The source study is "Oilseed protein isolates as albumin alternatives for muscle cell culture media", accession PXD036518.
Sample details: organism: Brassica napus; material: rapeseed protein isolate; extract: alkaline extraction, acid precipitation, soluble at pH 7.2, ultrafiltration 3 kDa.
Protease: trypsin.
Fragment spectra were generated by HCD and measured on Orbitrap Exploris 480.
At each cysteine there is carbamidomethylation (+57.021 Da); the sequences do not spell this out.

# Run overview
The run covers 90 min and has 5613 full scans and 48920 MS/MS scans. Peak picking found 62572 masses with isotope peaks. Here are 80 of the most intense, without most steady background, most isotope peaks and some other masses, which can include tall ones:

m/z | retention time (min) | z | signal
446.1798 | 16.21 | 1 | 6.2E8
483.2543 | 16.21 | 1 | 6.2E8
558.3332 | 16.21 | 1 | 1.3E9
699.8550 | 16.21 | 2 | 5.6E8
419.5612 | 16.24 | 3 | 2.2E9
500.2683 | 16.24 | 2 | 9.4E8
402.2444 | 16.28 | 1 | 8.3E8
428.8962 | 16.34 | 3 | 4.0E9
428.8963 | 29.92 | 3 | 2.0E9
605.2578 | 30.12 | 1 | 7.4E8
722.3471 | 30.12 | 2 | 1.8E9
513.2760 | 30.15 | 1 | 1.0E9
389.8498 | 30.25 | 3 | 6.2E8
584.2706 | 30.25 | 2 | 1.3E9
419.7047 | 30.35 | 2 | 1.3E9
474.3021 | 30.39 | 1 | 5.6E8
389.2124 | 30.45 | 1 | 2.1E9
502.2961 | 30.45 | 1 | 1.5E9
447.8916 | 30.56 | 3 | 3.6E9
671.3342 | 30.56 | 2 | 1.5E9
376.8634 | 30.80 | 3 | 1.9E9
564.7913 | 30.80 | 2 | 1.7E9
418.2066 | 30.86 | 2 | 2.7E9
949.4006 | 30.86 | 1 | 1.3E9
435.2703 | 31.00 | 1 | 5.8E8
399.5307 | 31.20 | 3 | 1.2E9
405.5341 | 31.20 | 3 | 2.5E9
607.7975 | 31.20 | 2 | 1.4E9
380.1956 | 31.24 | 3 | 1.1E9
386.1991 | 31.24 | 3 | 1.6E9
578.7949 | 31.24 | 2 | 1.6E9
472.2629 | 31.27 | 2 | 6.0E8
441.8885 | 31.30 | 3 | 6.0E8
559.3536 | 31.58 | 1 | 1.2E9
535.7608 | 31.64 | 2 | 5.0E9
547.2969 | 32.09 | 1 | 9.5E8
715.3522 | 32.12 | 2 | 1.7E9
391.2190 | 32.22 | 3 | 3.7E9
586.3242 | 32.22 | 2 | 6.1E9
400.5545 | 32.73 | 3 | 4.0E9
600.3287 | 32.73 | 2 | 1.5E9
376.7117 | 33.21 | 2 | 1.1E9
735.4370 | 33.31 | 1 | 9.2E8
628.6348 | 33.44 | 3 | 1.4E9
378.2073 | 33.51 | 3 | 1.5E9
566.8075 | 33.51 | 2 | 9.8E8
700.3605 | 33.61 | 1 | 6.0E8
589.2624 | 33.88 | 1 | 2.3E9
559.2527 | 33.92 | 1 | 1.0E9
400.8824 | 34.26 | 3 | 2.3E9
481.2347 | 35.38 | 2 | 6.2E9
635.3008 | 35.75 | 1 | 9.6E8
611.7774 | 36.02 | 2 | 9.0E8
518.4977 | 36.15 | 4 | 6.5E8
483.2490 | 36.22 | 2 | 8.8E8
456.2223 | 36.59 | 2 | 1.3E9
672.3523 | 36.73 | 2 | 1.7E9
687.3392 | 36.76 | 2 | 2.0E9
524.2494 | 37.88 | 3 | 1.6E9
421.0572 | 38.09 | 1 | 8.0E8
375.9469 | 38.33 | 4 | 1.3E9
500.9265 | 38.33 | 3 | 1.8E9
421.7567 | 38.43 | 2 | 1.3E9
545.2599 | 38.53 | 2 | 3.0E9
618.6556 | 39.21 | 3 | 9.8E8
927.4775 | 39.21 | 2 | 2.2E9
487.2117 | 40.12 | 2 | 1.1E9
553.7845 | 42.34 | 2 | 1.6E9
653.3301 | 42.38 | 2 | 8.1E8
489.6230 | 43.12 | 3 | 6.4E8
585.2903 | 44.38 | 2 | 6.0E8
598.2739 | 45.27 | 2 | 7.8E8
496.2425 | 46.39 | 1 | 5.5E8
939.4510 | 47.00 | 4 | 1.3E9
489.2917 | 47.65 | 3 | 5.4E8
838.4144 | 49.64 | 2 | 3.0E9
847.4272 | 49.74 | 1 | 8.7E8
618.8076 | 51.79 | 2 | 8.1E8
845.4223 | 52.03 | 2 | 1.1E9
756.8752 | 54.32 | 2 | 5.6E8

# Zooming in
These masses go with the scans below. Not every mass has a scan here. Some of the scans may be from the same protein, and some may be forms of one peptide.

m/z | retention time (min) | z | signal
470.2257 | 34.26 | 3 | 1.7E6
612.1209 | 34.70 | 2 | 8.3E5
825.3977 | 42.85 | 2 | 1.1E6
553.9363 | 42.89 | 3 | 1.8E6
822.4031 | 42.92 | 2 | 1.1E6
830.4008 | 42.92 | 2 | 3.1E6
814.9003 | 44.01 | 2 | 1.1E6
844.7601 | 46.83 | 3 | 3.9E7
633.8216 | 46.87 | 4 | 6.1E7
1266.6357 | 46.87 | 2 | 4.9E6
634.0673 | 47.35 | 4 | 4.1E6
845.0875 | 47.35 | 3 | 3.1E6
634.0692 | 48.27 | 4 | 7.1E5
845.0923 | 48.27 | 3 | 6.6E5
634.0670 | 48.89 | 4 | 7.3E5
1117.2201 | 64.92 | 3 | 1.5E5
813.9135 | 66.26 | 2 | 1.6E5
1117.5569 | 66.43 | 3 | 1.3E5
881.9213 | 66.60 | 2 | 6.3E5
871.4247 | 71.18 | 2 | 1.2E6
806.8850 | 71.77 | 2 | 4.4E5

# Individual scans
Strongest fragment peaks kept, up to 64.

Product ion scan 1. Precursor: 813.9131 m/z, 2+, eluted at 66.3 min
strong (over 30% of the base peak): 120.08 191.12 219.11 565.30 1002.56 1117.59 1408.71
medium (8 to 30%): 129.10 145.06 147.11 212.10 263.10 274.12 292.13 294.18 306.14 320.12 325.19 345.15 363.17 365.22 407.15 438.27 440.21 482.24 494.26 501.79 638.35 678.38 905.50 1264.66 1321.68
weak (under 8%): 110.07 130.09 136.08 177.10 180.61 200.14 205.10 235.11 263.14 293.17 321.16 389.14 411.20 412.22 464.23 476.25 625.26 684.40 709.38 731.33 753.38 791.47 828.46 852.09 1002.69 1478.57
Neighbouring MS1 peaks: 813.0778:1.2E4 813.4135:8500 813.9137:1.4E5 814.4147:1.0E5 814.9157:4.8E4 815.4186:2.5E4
Fragment matches:
y1	147.11
y2	294.18
y3	365.22
y4	494.26
y5	565.30
y6	678.38
y7	791.47
y8	905.50
y9	1002.56
y9++	501.79
y10	1117.59
y11	1264.66
y12	1321.68
y13	1408.71
b2	219.11
b3	306.14
b4	363.17
b6	625.26
y1-H2O	129.10
y1-NH3	130.09
y4-H2O	476.25
b4-H2O	345.15
a2	191.12
int(SG)	145.06
int(GF-CO)	177.10
int(GF)	205.10
int(PN)	212.10
int(FS)	235.11
int(FD)	263.10
int(FSG-H2O)	274.12
int(FSG)	292.13
int(GFD)	320.12
int(PNI)	325.19
int(SGFD)	407.15
int(PNII)	438.27
int(PNIIAE)	638.35
immonium F	120.08
Best candidate: AFSGFDPNIIAEAFK - 99%

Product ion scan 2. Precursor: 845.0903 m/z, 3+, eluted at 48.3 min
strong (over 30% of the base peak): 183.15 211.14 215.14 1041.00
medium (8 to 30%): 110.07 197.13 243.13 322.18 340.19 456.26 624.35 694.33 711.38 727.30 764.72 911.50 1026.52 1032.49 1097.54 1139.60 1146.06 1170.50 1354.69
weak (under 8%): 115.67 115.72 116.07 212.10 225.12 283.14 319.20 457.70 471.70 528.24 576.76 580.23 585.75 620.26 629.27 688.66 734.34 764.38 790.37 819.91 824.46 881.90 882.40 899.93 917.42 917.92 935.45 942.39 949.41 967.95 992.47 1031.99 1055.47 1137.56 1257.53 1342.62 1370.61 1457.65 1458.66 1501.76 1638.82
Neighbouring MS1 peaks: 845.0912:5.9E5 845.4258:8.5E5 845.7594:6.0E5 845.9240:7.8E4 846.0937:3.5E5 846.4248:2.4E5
Fragment matches:
y3	319.20
y4	456.26
y6	624.35
y7	711.38
y8	824.46
y9	911.50
y10	1026.52
y11	1139.60
y13	1354.69
y14	1501.76
y15	1638.82
y15++	819.91
y16++	899.93
y17++	935.45
y18++	992.47
y19++	1041.00
y20++	1097.54
y21++	1146.06
y21+++	764.38
b2	243.13
b3	340.19
b9	1032.49
y2-NH3++	116.07
y19-H2O++	1031.99
b2-H2O	225.12
b3-H2O	322.18
a2	215.14
int(LP-CO)	183.15
int(LP)	211.14
int(PN)	212.10
int(PNA)	283.14
int(PNACH)	580.23
int(PNACHF)	727.30
immonium H	110.07
y21+++ iso1	764.72
Best candidate: ELPLPNACHFSQIN[Deamidated]SLSPAHATK - 99%

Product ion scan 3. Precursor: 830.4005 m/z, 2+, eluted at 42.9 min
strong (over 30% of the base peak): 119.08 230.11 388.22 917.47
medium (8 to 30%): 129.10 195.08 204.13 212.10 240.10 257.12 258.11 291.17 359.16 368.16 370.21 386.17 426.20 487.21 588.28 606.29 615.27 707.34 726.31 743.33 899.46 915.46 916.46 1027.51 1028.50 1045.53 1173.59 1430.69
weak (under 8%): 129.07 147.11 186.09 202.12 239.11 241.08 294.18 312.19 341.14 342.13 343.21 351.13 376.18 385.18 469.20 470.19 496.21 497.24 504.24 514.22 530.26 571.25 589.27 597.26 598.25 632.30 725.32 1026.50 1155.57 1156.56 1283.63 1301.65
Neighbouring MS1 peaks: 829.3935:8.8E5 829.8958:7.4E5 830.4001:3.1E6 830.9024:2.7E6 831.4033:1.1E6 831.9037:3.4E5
Fragment matches:
y1	147.11
y2	204.13
y3	291.17
y4	388.22
y5	606.29
y6	707.34
y8	917.47
y9	1045.53
y10	1173.59
y11	1301.65
y12	1430.69
b2	230.11
b3	359.16
b4	487.21
b5	615.27
b6	743.33
y1-H2O	129.10
y4-H2O	370.21
y5-H2O	588.28
y5-NH3	589.27
y8-H2O	899.46
y9-NH3	1028.50
y10-H2O	1155.57
y10-NH3	1156.56
y11-H2O	1283.63
b2-H2O	212.10
b3-H2O	341.14
b3-NH3	342.13
b4-H2O	469.20
b4-NH3	470.19
b5-H2O	597.26
b5-NH3	598.25
b6-H2O	725.32
b6-NH3	726.31
a2	202.12
int(QE-H2O)	240.10
int(QQ)	257.12
int(QE)	258.11
int(PLT-H2O)	294.18
int(PLT)	312.19
int(QEQ-H2O)	368.16
int(QQQ)	385.18
int(QEQ)	386.17
int(QEQQ)	514.22
int(PLTW[Dioxidation])	530.26
Best candidate: TQEQQQPLTW[Dioxidation]PSGK - 90%

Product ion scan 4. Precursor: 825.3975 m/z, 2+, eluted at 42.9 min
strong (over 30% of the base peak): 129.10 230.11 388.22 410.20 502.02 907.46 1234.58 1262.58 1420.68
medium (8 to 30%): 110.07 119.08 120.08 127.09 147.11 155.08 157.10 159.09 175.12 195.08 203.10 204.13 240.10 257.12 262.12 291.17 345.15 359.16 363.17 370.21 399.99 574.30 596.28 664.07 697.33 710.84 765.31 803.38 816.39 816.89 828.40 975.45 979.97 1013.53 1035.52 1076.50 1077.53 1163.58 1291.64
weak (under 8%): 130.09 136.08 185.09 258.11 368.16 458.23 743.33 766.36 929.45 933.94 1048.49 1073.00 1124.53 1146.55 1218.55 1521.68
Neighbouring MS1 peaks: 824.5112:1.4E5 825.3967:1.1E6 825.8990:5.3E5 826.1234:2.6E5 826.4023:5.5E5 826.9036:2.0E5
Fragment matches: none
Best candidate: unassigned

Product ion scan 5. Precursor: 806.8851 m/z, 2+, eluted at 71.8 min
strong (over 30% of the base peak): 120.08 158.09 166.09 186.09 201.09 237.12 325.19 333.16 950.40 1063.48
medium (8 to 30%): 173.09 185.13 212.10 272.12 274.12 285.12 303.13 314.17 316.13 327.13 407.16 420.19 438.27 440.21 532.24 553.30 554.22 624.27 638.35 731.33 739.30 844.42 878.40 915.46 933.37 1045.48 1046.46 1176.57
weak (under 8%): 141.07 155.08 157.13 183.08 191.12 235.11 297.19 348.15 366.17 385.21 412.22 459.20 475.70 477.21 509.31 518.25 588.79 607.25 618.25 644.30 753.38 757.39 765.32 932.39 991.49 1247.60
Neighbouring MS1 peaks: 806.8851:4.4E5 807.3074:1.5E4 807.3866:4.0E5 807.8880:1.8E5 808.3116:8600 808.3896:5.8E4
Fragment matches:
y1	166.09
y2	237.12
y3	366.17
b2	186.09
b3	333.16
b4	420.19
b5	477.21
b6	624.27
b7	739.30
b9	950.40
b10	1063.48
b11	1176.57
b12	1247.60
y3-H2O	348.15
b3-NH3	316.13
b5-H2O	459.20
b6-NH3	607.25
b9-H2O	932.39
b9-NH3	933.37
b10-H2O	1045.48
b10-NH3	1046.46
a2	158.09
int(IA-CO)	157.13
int(AE-CO)	173.09
int(AE-H2O)	183.08
int(IA)	185.13
int(AE)	201.09
int(PN)	212.10
int(FS)	235.11
int(AEA)	272.12
int(IAE)	314.17
int(PNI)	325.19
int(DPN)	327.13
int(IAEA)	385.21
int(SGFD)	407.16
int(PNII)	438.27
int(DPNI)	440.21
int(PNIIA)	509.31
int(PNIIAE)	638.35
immonium F	120.08
Best candidate: NAFSGFDPNIIAEAF - 99%

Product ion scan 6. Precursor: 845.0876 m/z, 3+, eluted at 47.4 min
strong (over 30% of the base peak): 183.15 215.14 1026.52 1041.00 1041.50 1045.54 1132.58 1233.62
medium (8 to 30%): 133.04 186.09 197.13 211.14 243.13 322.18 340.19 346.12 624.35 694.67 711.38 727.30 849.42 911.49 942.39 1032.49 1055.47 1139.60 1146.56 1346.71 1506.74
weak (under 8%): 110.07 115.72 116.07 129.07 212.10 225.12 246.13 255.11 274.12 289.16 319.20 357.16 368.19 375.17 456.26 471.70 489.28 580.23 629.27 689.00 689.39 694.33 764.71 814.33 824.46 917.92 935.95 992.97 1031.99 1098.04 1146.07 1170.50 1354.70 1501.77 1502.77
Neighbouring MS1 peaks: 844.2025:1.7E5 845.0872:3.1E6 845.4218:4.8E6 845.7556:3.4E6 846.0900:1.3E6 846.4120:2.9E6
Same precursor as scan 2. Recurring here: that scan's y8, y9, y10, y11, y13, y14, y19++ and y21++.
Fragment matches:
y3	319.20
y4	456.26
y6	624.35
y7	711.38
y8	824.46
y9	911.49
y10	1026.52
y11	1139.60
y13	1354.70
y14	1501.77
y19++	1041.00
y21++	1146.07
b2	243.13
b3	340.19
b9	1032.49
y2-NH3++	116.07
y19-H2O++	1031.99
b2-H2O	225.12
b3-H2O	322.18
a2	215.14
int(NAC)	346.12
int(PNACH)	580.23
int(PNACHF)	727.30
immonium H	110.07
immonium C(cam)	133.04
y19++ iso1	1041.50
y14 iso1	1502.77
Best candidate: ELPLPNACHFSQIN[Deamidated]SLSPAHATK - 99%

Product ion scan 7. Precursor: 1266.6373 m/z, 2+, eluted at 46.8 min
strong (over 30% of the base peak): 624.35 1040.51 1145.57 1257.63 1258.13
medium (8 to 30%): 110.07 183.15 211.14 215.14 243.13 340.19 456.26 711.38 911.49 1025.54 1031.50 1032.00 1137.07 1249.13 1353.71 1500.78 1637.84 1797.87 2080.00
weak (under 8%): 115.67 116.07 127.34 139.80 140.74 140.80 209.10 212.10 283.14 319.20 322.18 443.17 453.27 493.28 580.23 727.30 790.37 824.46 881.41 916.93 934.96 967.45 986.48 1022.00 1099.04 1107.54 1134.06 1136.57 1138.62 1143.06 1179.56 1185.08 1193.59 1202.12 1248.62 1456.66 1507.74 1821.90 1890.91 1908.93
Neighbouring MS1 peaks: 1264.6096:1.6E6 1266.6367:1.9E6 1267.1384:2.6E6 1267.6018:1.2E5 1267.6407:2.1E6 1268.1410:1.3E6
Relative to scan 6, the neutral mass is about 0.98 Da lighter. The peaks in common include that scan's b2, b3, y3, y4, y6, y7, y8 and y9. Moved by the same mass, divided by the ion's charge: scan 6's y10 to 1025.54, y11 to 1138.62, y13 to 1353.71, y14 to 1500.78, y19++ to 1040.51.
Fragment matches:
y3	319.20
y4	456.26
y6	624.35
y7	711.38
y8	824.46
y9	911.49
y10	1025.54
y11	1138.62
y13	1353.71
y14	1500.78
y15	1637.84
y16	1797.87
y17++	934.96
y19	2080.00
y19++	1040.51
y21++	1145.57
y22++	1202.12
b2	243.13
b3	340.19
b4	453.27
b10	1179.56
b13	1507.74
b16	1821.90
b17	1908.93
b20++	1107.54
b21++	1143.06
b22++	1193.59
y19-H2O++	1031.50
y19-NH3++	1032.00
y21-H2O++	1136.57
y21-NH3++	1137.07
b3-H2O	322.18
b17-H2O	1890.91
b20-NH3++	1099.04
b21-H2O++	1134.06
b22-NH3++	1185.08
a2	215.14
precursor-H2O++	1257.63
precursor-NH3++	1258.13
int(LP-CO)	183.15
int(AH)	209.10
int(LP)	211.14
int(PN)	212.10
int(PNA)	283.14
int(PNAC)	443.17
int(PLPNA)	493.28
int(PNACH)	580.23
int(PNACHF)	727.30
immonium H	110.07
Best candidate: ELPLPNACHFSQINSLSPAHATK - 99%

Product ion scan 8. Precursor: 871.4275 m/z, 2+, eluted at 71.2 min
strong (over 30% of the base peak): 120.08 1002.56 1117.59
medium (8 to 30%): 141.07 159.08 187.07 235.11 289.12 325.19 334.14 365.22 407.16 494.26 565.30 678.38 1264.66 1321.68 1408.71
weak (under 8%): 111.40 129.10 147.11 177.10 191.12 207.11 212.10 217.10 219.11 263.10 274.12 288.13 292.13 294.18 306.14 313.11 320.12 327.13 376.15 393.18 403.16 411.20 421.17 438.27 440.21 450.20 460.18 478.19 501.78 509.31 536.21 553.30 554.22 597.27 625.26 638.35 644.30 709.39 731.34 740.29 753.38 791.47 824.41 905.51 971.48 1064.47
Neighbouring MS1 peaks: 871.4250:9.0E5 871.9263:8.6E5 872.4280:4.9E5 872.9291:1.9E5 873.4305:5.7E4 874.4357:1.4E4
Against scan 1, this peptide measures about 115.03 Da heavier. The peaks in common include scan 1's y7, y8, y9, y9++, y10, y11, y12 and y13. Moved by the same mass: that scan's b2 to 334.14 (b3 here), b3 to 421.17 (b4 here), b4 to 478.19 (b5 here), b6 to 740.29 (b7 here).
Fragment matches:
y1	147.11
y2	294.18
y3	365.22
y4	494.26
y5	565.30
y6	678.38
y7	791.47
y8	905.51
y9	1002.56
y9++	501.78
y10	1117.59
y11	1264.66
y12	1321.68
y13	1408.71
b2	187.07
b3	334.14
b4	421.17
b5	478.19
b6	625.26
b7	740.29
b10	1064.47
y1-H2O	129.10
b4-H2O	403.16
b5-H2O	460.18
a2	159.08
a3	306.14
a4	393.18
a5	450.20
a6	597.27
int(AF-CO)	191.12
int(FS-CO)	207.11
int(PN)	212.10
int(FS-H2O)	217.10
int(AF)	219.11
int(FS)	235.11
int(FD)	263.10
int(FSG-H2O)	274.12
int(FSG)	292.13
int(GFD)	320.12
int(PNI)	325.19
int(DPN)	327.13
int(SGFD)	407.16
int(PNII)	438.27
int(DPNI)	440.21
int(PNIIA)	509.31
int(PNIIAE)	638.35
immonium F	120.08
Best candidate: N[Deamidated]AFSGFDPNIIAEAFK - 99%

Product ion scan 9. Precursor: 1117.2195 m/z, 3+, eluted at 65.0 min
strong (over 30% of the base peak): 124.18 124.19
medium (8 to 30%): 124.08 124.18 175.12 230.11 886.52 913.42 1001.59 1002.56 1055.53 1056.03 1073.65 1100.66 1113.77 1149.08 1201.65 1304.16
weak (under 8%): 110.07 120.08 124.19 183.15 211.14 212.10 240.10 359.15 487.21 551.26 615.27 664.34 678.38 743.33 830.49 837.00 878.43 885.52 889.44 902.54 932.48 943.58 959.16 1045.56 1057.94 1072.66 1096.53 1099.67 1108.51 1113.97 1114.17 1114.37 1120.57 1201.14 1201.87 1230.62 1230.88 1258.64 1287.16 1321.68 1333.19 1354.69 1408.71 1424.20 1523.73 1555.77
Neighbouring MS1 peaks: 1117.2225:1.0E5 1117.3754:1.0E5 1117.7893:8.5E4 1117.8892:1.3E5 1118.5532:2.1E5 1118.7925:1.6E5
Against scan 1, the neutral mass is about 1722.83 Da heavier. The peaks in common include scan 1's y6, y9, y12 and y13.
Fragment matches:
y6	678.38
y9	1002.56
y12	1321.68
y13	1408.71
y14	1555.77
y20++	1055.53
y24++	1304.16
b2	230.11
b3	359.15
b4	487.21
b5	615.27
b6	743.33
b2-H2O	212.10
immonium F	120.08
y20++ iso1	1056.03
Best candidate: TQEQQQPLTWPSGKNAFSGFDPNIIAEAFK - 90%

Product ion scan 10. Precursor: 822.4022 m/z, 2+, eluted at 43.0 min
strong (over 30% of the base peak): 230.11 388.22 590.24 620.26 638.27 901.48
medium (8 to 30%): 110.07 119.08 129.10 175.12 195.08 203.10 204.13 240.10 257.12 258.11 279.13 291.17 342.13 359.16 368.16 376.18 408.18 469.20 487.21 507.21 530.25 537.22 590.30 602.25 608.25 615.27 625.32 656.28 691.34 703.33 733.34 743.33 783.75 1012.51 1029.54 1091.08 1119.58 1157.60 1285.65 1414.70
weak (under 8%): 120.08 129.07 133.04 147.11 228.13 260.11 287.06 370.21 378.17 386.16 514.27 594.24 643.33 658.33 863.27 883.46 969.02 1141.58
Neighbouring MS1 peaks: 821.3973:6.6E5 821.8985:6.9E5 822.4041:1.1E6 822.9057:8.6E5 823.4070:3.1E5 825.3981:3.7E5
Against scan 3, this peptide measures about 16.00 Da lighter. Shared peaks include scan 3's b3, b4, b5, b6, y1, y2, y3 and y4. Moved by the same mass: scan 3's y5 to 590.30, y6 to 691.34, y8 to 901.48, y9 to 1029.54, y10 to 1157.60.
Fragment matches:
y1	147.11
y2	204.13
y3	291.17
y4	388.22
y5	590.30
y6	691.34
y8	901.48
y9	1029.54
y10	1157.60
y11	1285.65
y11++	643.33
y12	1414.70
b2	230.11
b3	359.16
b4	487.21
b5	615.27
b6	743.33
y1-H2O	129.10
y4-H2O	370.21
y8-H2O	883.46
y9-NH3	1012.51
b3-NH3	342.13
b4-H2O	469.20
int(QE-H2O)	240.10
int(QQ)	257.12
int(QE)	258.11
int(QEQ-H2O)	368.16
int(QEQ)	386.16
int(PLTW[Oxidation])	514.27
Best candidate: TQEQQQPLTW[Oxidation]PSGK - 90%

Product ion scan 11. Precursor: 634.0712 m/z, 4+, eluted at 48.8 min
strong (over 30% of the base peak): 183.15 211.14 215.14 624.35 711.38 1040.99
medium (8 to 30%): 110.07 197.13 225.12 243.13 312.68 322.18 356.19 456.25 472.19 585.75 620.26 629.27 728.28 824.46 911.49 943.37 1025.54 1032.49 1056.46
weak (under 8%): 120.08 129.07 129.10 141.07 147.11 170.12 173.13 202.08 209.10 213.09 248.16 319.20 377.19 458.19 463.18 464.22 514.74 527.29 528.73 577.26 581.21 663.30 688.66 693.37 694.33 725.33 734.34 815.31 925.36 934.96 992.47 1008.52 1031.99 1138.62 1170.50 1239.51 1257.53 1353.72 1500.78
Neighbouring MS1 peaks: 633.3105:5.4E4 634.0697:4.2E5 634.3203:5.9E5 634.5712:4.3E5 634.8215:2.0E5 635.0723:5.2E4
The same neutral mass as scan 2, in a different charge state. A modification may sit on another residue here, which would move the fragments between the two sites. Recurring here: that scan's y3, y4, y6, y7, y8, y9, y18++ and y19++.
Fragment matches:
y1	147.11
y2	248.16
y3	319.20
y4	456.25
y5	527.29
y6	624.35
y6++	312.68
y7	711.38
y7++	356.19
y8	824.46
y9	911.49
y10	1025.54
y11	1138.62
y14	1500.78
y17++	934.96
y18++	992.47
y19++	1040.99
y19+++	694.33
b2	243.13
y1-H2O	129.10
y7-H2O	693.37
y10-NH3	1008.52
y19-H2O++	1031.99
y19-NH3++	1032.49
b2-H2O	225.12
b3-H2O	322.18
a2	215.14
int(LP-CO)	183.15
int(NS)	202.08
int(AH)	209.10
int(LP)	211.14
int(PN[Deamidated])	213.09
int(PAHA)	377.19
int(PN[Deamidated]ACH)	581.21
int(PN[Deamidated]ACHF)	728.28
immonium H	110.07
immonium F	120.08
Best candidate: ELPLPN[Deamidated]ACHFSQINSLSPAHATK - 75% or ELPLPNACHFSQINSLSPAHATK picked at isotope +1 - 25%
Either deamidation, or the instrument picked a heavier isotope.

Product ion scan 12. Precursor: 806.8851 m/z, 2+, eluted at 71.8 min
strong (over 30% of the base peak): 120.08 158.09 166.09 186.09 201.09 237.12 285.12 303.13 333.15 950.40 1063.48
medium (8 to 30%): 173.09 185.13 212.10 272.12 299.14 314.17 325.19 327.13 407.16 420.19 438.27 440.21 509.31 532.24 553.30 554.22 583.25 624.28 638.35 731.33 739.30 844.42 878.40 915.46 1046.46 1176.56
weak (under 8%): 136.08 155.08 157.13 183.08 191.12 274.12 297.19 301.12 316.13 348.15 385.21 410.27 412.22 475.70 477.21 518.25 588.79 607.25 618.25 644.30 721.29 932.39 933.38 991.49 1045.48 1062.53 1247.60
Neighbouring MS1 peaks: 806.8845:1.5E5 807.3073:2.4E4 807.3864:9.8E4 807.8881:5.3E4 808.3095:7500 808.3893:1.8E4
Same precursor as scan 5 and at about the same time. The peaks in common include that scan's b6, b7, b9, b10, b11, b12, y1 and y2.
Fragment matches:
y1	166.09
y2	237.12
b2	186.09
b3	333.15
b4	420.19
b5	477.21
b6	624.28
b7	739.30
b9	950.40
b10	1063.48
b11	1176.56
b12	1247.60
y3-H2O	348.15
b3-NH3	316.13
b6-NH3	607.25
b7-H2O	721.29
b9-H2O	932.39
b9-NH3	933.38
b10-NH3	1046.46
a2	158.09
int(IA-CO)	157.13
int(AE-CO)	173.09
int(AE-H2O)	183.08
int(IA)	185.13
int(AE)	201.09
int(PN)	212.10
int(AEA)	272.12
int(IAE)	314.17
int(PNI)	325.19
int(DPN)	327.13
int(IAEA)	385.21
int(SGFD)	407.16
int(PNII)	438.27
int(DPNI)	440.21
int(PNIIA)	509.31
int(PNIIAE)	638.35
immonium F	120.08
Best candidate: NAFSGFDPNIIAEAF - 99%

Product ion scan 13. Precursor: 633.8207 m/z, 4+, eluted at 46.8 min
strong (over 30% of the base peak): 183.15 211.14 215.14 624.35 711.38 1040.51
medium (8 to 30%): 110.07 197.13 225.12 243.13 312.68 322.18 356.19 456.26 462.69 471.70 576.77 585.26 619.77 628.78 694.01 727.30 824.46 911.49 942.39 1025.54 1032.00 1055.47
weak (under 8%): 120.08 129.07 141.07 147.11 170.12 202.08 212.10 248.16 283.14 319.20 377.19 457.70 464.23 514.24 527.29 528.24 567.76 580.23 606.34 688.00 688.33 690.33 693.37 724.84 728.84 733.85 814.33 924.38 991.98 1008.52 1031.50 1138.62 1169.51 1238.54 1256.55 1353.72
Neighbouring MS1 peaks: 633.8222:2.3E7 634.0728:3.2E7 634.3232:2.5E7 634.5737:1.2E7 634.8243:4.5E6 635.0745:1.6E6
The same neutral mass as scan 7, at another charge and at about the same time. The peaks in common include scan 7's y6, y7, y8, y9, y10, y11, y13 and y19++.
Fragment matches:
y1	147.11
y2	248.16
y3	319.20
y4	456.26
y5	527.29
y6	624.35
y6++	312.68
y7	711.38
y7++	356.19
y8	824.46
y9	911.49
y10	1025.54
y11	1138.62
y13	1353.72
y18++	991.98
y19++	1040.51
y19+++	694.01
b2	243.13
y6-H2O	606.34
y7-H2O	693.37
y10-NH3	1008.52
y19-H2O++	1031.50
y19-NH3++	1032.00
b2-H2O	225.12
b3-H2O	322.18
a2	215.14
int(LP-CO)	183.15
int(NS)	202.08
int(LP)	211.14
int(PN)	212.10
int(PNA)	283.14
int(PAHA)	377.19
int(PNACH)	580.23
int(PNACHF)	727.30
immonium H	110.07
immonium F	120.08
Best candidate: ELPLPNACHFSQINSLSPAHATK - 99%

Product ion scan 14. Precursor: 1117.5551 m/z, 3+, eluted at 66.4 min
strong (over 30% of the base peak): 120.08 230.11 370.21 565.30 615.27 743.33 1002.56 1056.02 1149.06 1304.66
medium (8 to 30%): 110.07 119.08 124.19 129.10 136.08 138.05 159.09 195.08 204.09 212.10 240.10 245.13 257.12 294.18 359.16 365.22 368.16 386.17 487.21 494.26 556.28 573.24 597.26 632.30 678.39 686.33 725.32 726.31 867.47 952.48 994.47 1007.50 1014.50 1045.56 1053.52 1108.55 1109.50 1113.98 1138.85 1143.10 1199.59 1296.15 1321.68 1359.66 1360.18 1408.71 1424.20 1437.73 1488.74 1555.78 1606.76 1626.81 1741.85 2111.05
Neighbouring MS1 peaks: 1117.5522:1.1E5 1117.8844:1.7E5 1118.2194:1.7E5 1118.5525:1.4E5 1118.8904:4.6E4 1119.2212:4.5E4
Against scan 9, this peptide measures about 1.01 Da heavier. The peaks in common include scan 9's b4, b5, b6, y6, y9, y12, y13 and y14. Shifted by that mass, divided by the ion's charge: scan 9's y20++ to 1056.02, y24++ to 1304.66.
Fragment matches:
y2	294.18
y3	365.22
y4	494.26
y5	565.30
y6	678.39
y9	1002.56
y12	1321.68
y13	1408.71
y14	1555.78
y15	1626.81
y16	1741.85
y19++	1007.50
y20	2111.05
y20++	1056.02
y21++	1149.06
y22++	1199.59
y24++	1304.66
b2	230.11
b3	359.16
b4	487.21
b5	615.27
b6	743.33
y1-H2O	129.10
y24-NH3++	1296.15
y25-NH3++	1360.18
y26-NH3++	1424.20
b2-H2O	212.10
b5-H2O	597.26
b6-H2O	725.32
b6-NH3	726.31
int(QQ)	257.12
int(QEQ-H2O)	368.16
int(PSGK)	370.21
int(QEQ)	386.17
int(PSGKN[Deamidated]A)	556.28
immonium F	120.08
immonium W	159.09
Best candidate: TQEQQQPLTWPSGKN[Deamidated]AFSGFDPNIIAEAFK - 98%

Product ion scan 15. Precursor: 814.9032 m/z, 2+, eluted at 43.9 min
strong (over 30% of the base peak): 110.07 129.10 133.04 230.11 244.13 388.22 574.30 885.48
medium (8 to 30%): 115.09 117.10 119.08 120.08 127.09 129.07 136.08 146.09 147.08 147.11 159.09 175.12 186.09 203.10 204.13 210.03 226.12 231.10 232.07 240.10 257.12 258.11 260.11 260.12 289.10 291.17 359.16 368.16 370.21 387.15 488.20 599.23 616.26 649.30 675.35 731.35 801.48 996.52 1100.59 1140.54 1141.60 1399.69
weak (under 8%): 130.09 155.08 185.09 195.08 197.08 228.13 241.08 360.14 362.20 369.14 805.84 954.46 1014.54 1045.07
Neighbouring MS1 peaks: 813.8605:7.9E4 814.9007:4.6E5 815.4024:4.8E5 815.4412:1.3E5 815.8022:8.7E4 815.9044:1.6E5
Against scan 10, this peptide measures about 15.00 Da lighter. Recurring here: that scan's b2, b3, y1, y2, y3 and y4. Moved by the same mass: scan 10's y12 to 1399.69.
Fragment matches:
y1	147.11
y2	204.13
y3	291.17
y4	388.22
y5	574.30
y6	675.35
y8	885.48
y10	1141.60
y12	1399.69
b2	230.11
b3	359.16
b4	488.20
b5	616.26
b8	954.46
y1-H2O	129.10
y1-NH3	130.09
y4-H2O	370.21
y9-NH3	996.52
b5-NH3	599.23
int(PS)	185.09
int(QP)	226.12
int(QE-H2O)	240.10
int(QQ)	257.12
int(QE)	258.11
int(QEQ[Deamidated]-H2O)	369.14
int(QEQ[Deamidated])	387.15
immonium W	159.09
Best candidate: TQEQ[Deamidated]QQPLTWPSGK - 95%

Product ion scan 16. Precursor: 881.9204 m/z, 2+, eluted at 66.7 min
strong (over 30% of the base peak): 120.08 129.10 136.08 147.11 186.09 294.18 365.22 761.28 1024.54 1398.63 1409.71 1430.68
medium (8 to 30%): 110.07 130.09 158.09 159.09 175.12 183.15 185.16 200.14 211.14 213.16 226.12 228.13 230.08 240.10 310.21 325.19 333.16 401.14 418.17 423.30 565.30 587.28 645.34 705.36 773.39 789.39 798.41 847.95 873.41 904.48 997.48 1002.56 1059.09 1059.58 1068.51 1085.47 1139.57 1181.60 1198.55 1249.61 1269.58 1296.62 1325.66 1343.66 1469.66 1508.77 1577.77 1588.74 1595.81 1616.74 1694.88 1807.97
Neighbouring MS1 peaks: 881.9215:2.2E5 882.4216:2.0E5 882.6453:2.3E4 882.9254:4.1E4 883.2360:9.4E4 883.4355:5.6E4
Against scan 8, the neutral mass is about 20.99 Da heavier. The peaks in common include that scan's y1, y2, y3, y5 and y9. Shifted by that mass: scan 8's b7 to 761.28, b10 to 1085.47.
Fragment matches:
y1	147.11
y2	294.18
y3	365.22
y5	565.30
y9	1002.56
y10	1139.57
y12	1343.66
y13	1430.68
y14	1577.77
y14++	789.39
b2	186.09
b3	333.16
b7	761.28
b10	1085.47
b11	1198.55
b12	1269.58
b13	1398.63
b14	1469.66
b15	1616.74
y1-H2O	129.10
y1-NH3	130.09
y12-H2O	1325.66
a2	158.09
a15	1588.74
precursor-NH3++	873.41
int(NI-CO)	200.14
int(NI)	228.13
int(PNI)	325.19
immonium F	120.08
Best candidate: NAFSGFDPNIIAEAFK with a sodium ion in place of a proton (+21.982 Da) (unlocalised) - 90%

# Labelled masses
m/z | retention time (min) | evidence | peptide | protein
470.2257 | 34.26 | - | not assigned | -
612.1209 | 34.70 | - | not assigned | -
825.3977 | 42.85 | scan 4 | not assigned | -
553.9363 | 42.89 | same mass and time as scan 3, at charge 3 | TQEQQQPLTW[Dioxidation]PSGK | a variant or close relative of 11S globulin (A0A078FAN5)
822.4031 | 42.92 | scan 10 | TQEQQQPLTW[Oxidation]PSGK | a variant or close relative of 11S globulin (A0A078FAN5)
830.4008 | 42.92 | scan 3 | TQEQQQPLTW[Dioxidation]PSGK | a variant or close relative of 11S globulin (A0A078FAN5)
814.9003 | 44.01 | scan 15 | TQEQ[Deamidated]QQPLTWPSGK | a variant or close relative of 11S globulin (A0A078FAN5)
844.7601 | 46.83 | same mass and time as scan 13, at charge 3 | ELPLPNACHFSQINSLSPAHATK | 11S globulin (A0A078FAN5)
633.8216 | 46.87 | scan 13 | ELPLPNACHFSQINSLSPAHATK | 11S globulin (A0A078FAN5)
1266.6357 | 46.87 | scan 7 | ELPLPNACHFSQINSLSPAHATK | 11S globulin (A0A078FAN5)
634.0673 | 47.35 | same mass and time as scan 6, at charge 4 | ELPLPNACHFSQIN[Deamidated]SLSPAHATK | 11S globulin (A0A078FAN5)
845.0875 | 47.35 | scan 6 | ELPLPNACHFSQIN[Deamidated]SLSPAHATK | 11S globulin (A0A078FAN5)
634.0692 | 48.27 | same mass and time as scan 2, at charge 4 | ELPLPNACHFSQIN[Deamidated]SLSPAHATK | 11S globulin (A0A078FAN5)
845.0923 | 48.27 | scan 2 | ELPLPNACHFSQIN[Deamidated]SLSPAHATK | 11S globulin (A0A078FAN5)
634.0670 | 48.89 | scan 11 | ELPLPN[Deamidated]ACHFSQINSLSPAHATK (uncertain) | 11S globulin (A0A078FAN5)
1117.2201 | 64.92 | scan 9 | TQEQQQPLTWPSGKNAFSGFDPNIIAEAFK | a variant or close relative of 11S globulin (A0A078FAN5)
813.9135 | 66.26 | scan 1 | AFSGFDPNIIAEAFK | a variant or close relative of 11S globulin (A0A078FAN5)
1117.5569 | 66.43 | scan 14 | TQEQQQPLTWPSGKN[Deamidated]AFSGFDPNIIAEAFK | a variant or close relative of 11S globulin (A0A078FAN5)
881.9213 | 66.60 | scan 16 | NAFSGFDPNIIAEAFK plus a sodium ion in place of a proton (+21.982 Da), site not determined | a variant or close relative of 11S globulin (A0A078FAN5)
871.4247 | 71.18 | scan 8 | N[Deamidated]AFSGFDPNIIAEAFK | a variant or close relative of 11S globulin (A0A078FAN5)
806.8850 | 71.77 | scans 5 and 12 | NAFSGFDPNIIAEAF | a variant or close relative of 11S globulin (A0A078FAN5)

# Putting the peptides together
- Scans 1, 2, 3, 5, 6, 7, 8, 9, 10, 11, 12, 13, 14, 15 and 16: 6 peptides of 11S globulin (BnaC08g43570D, A0A078FAN5) or of its close relatives.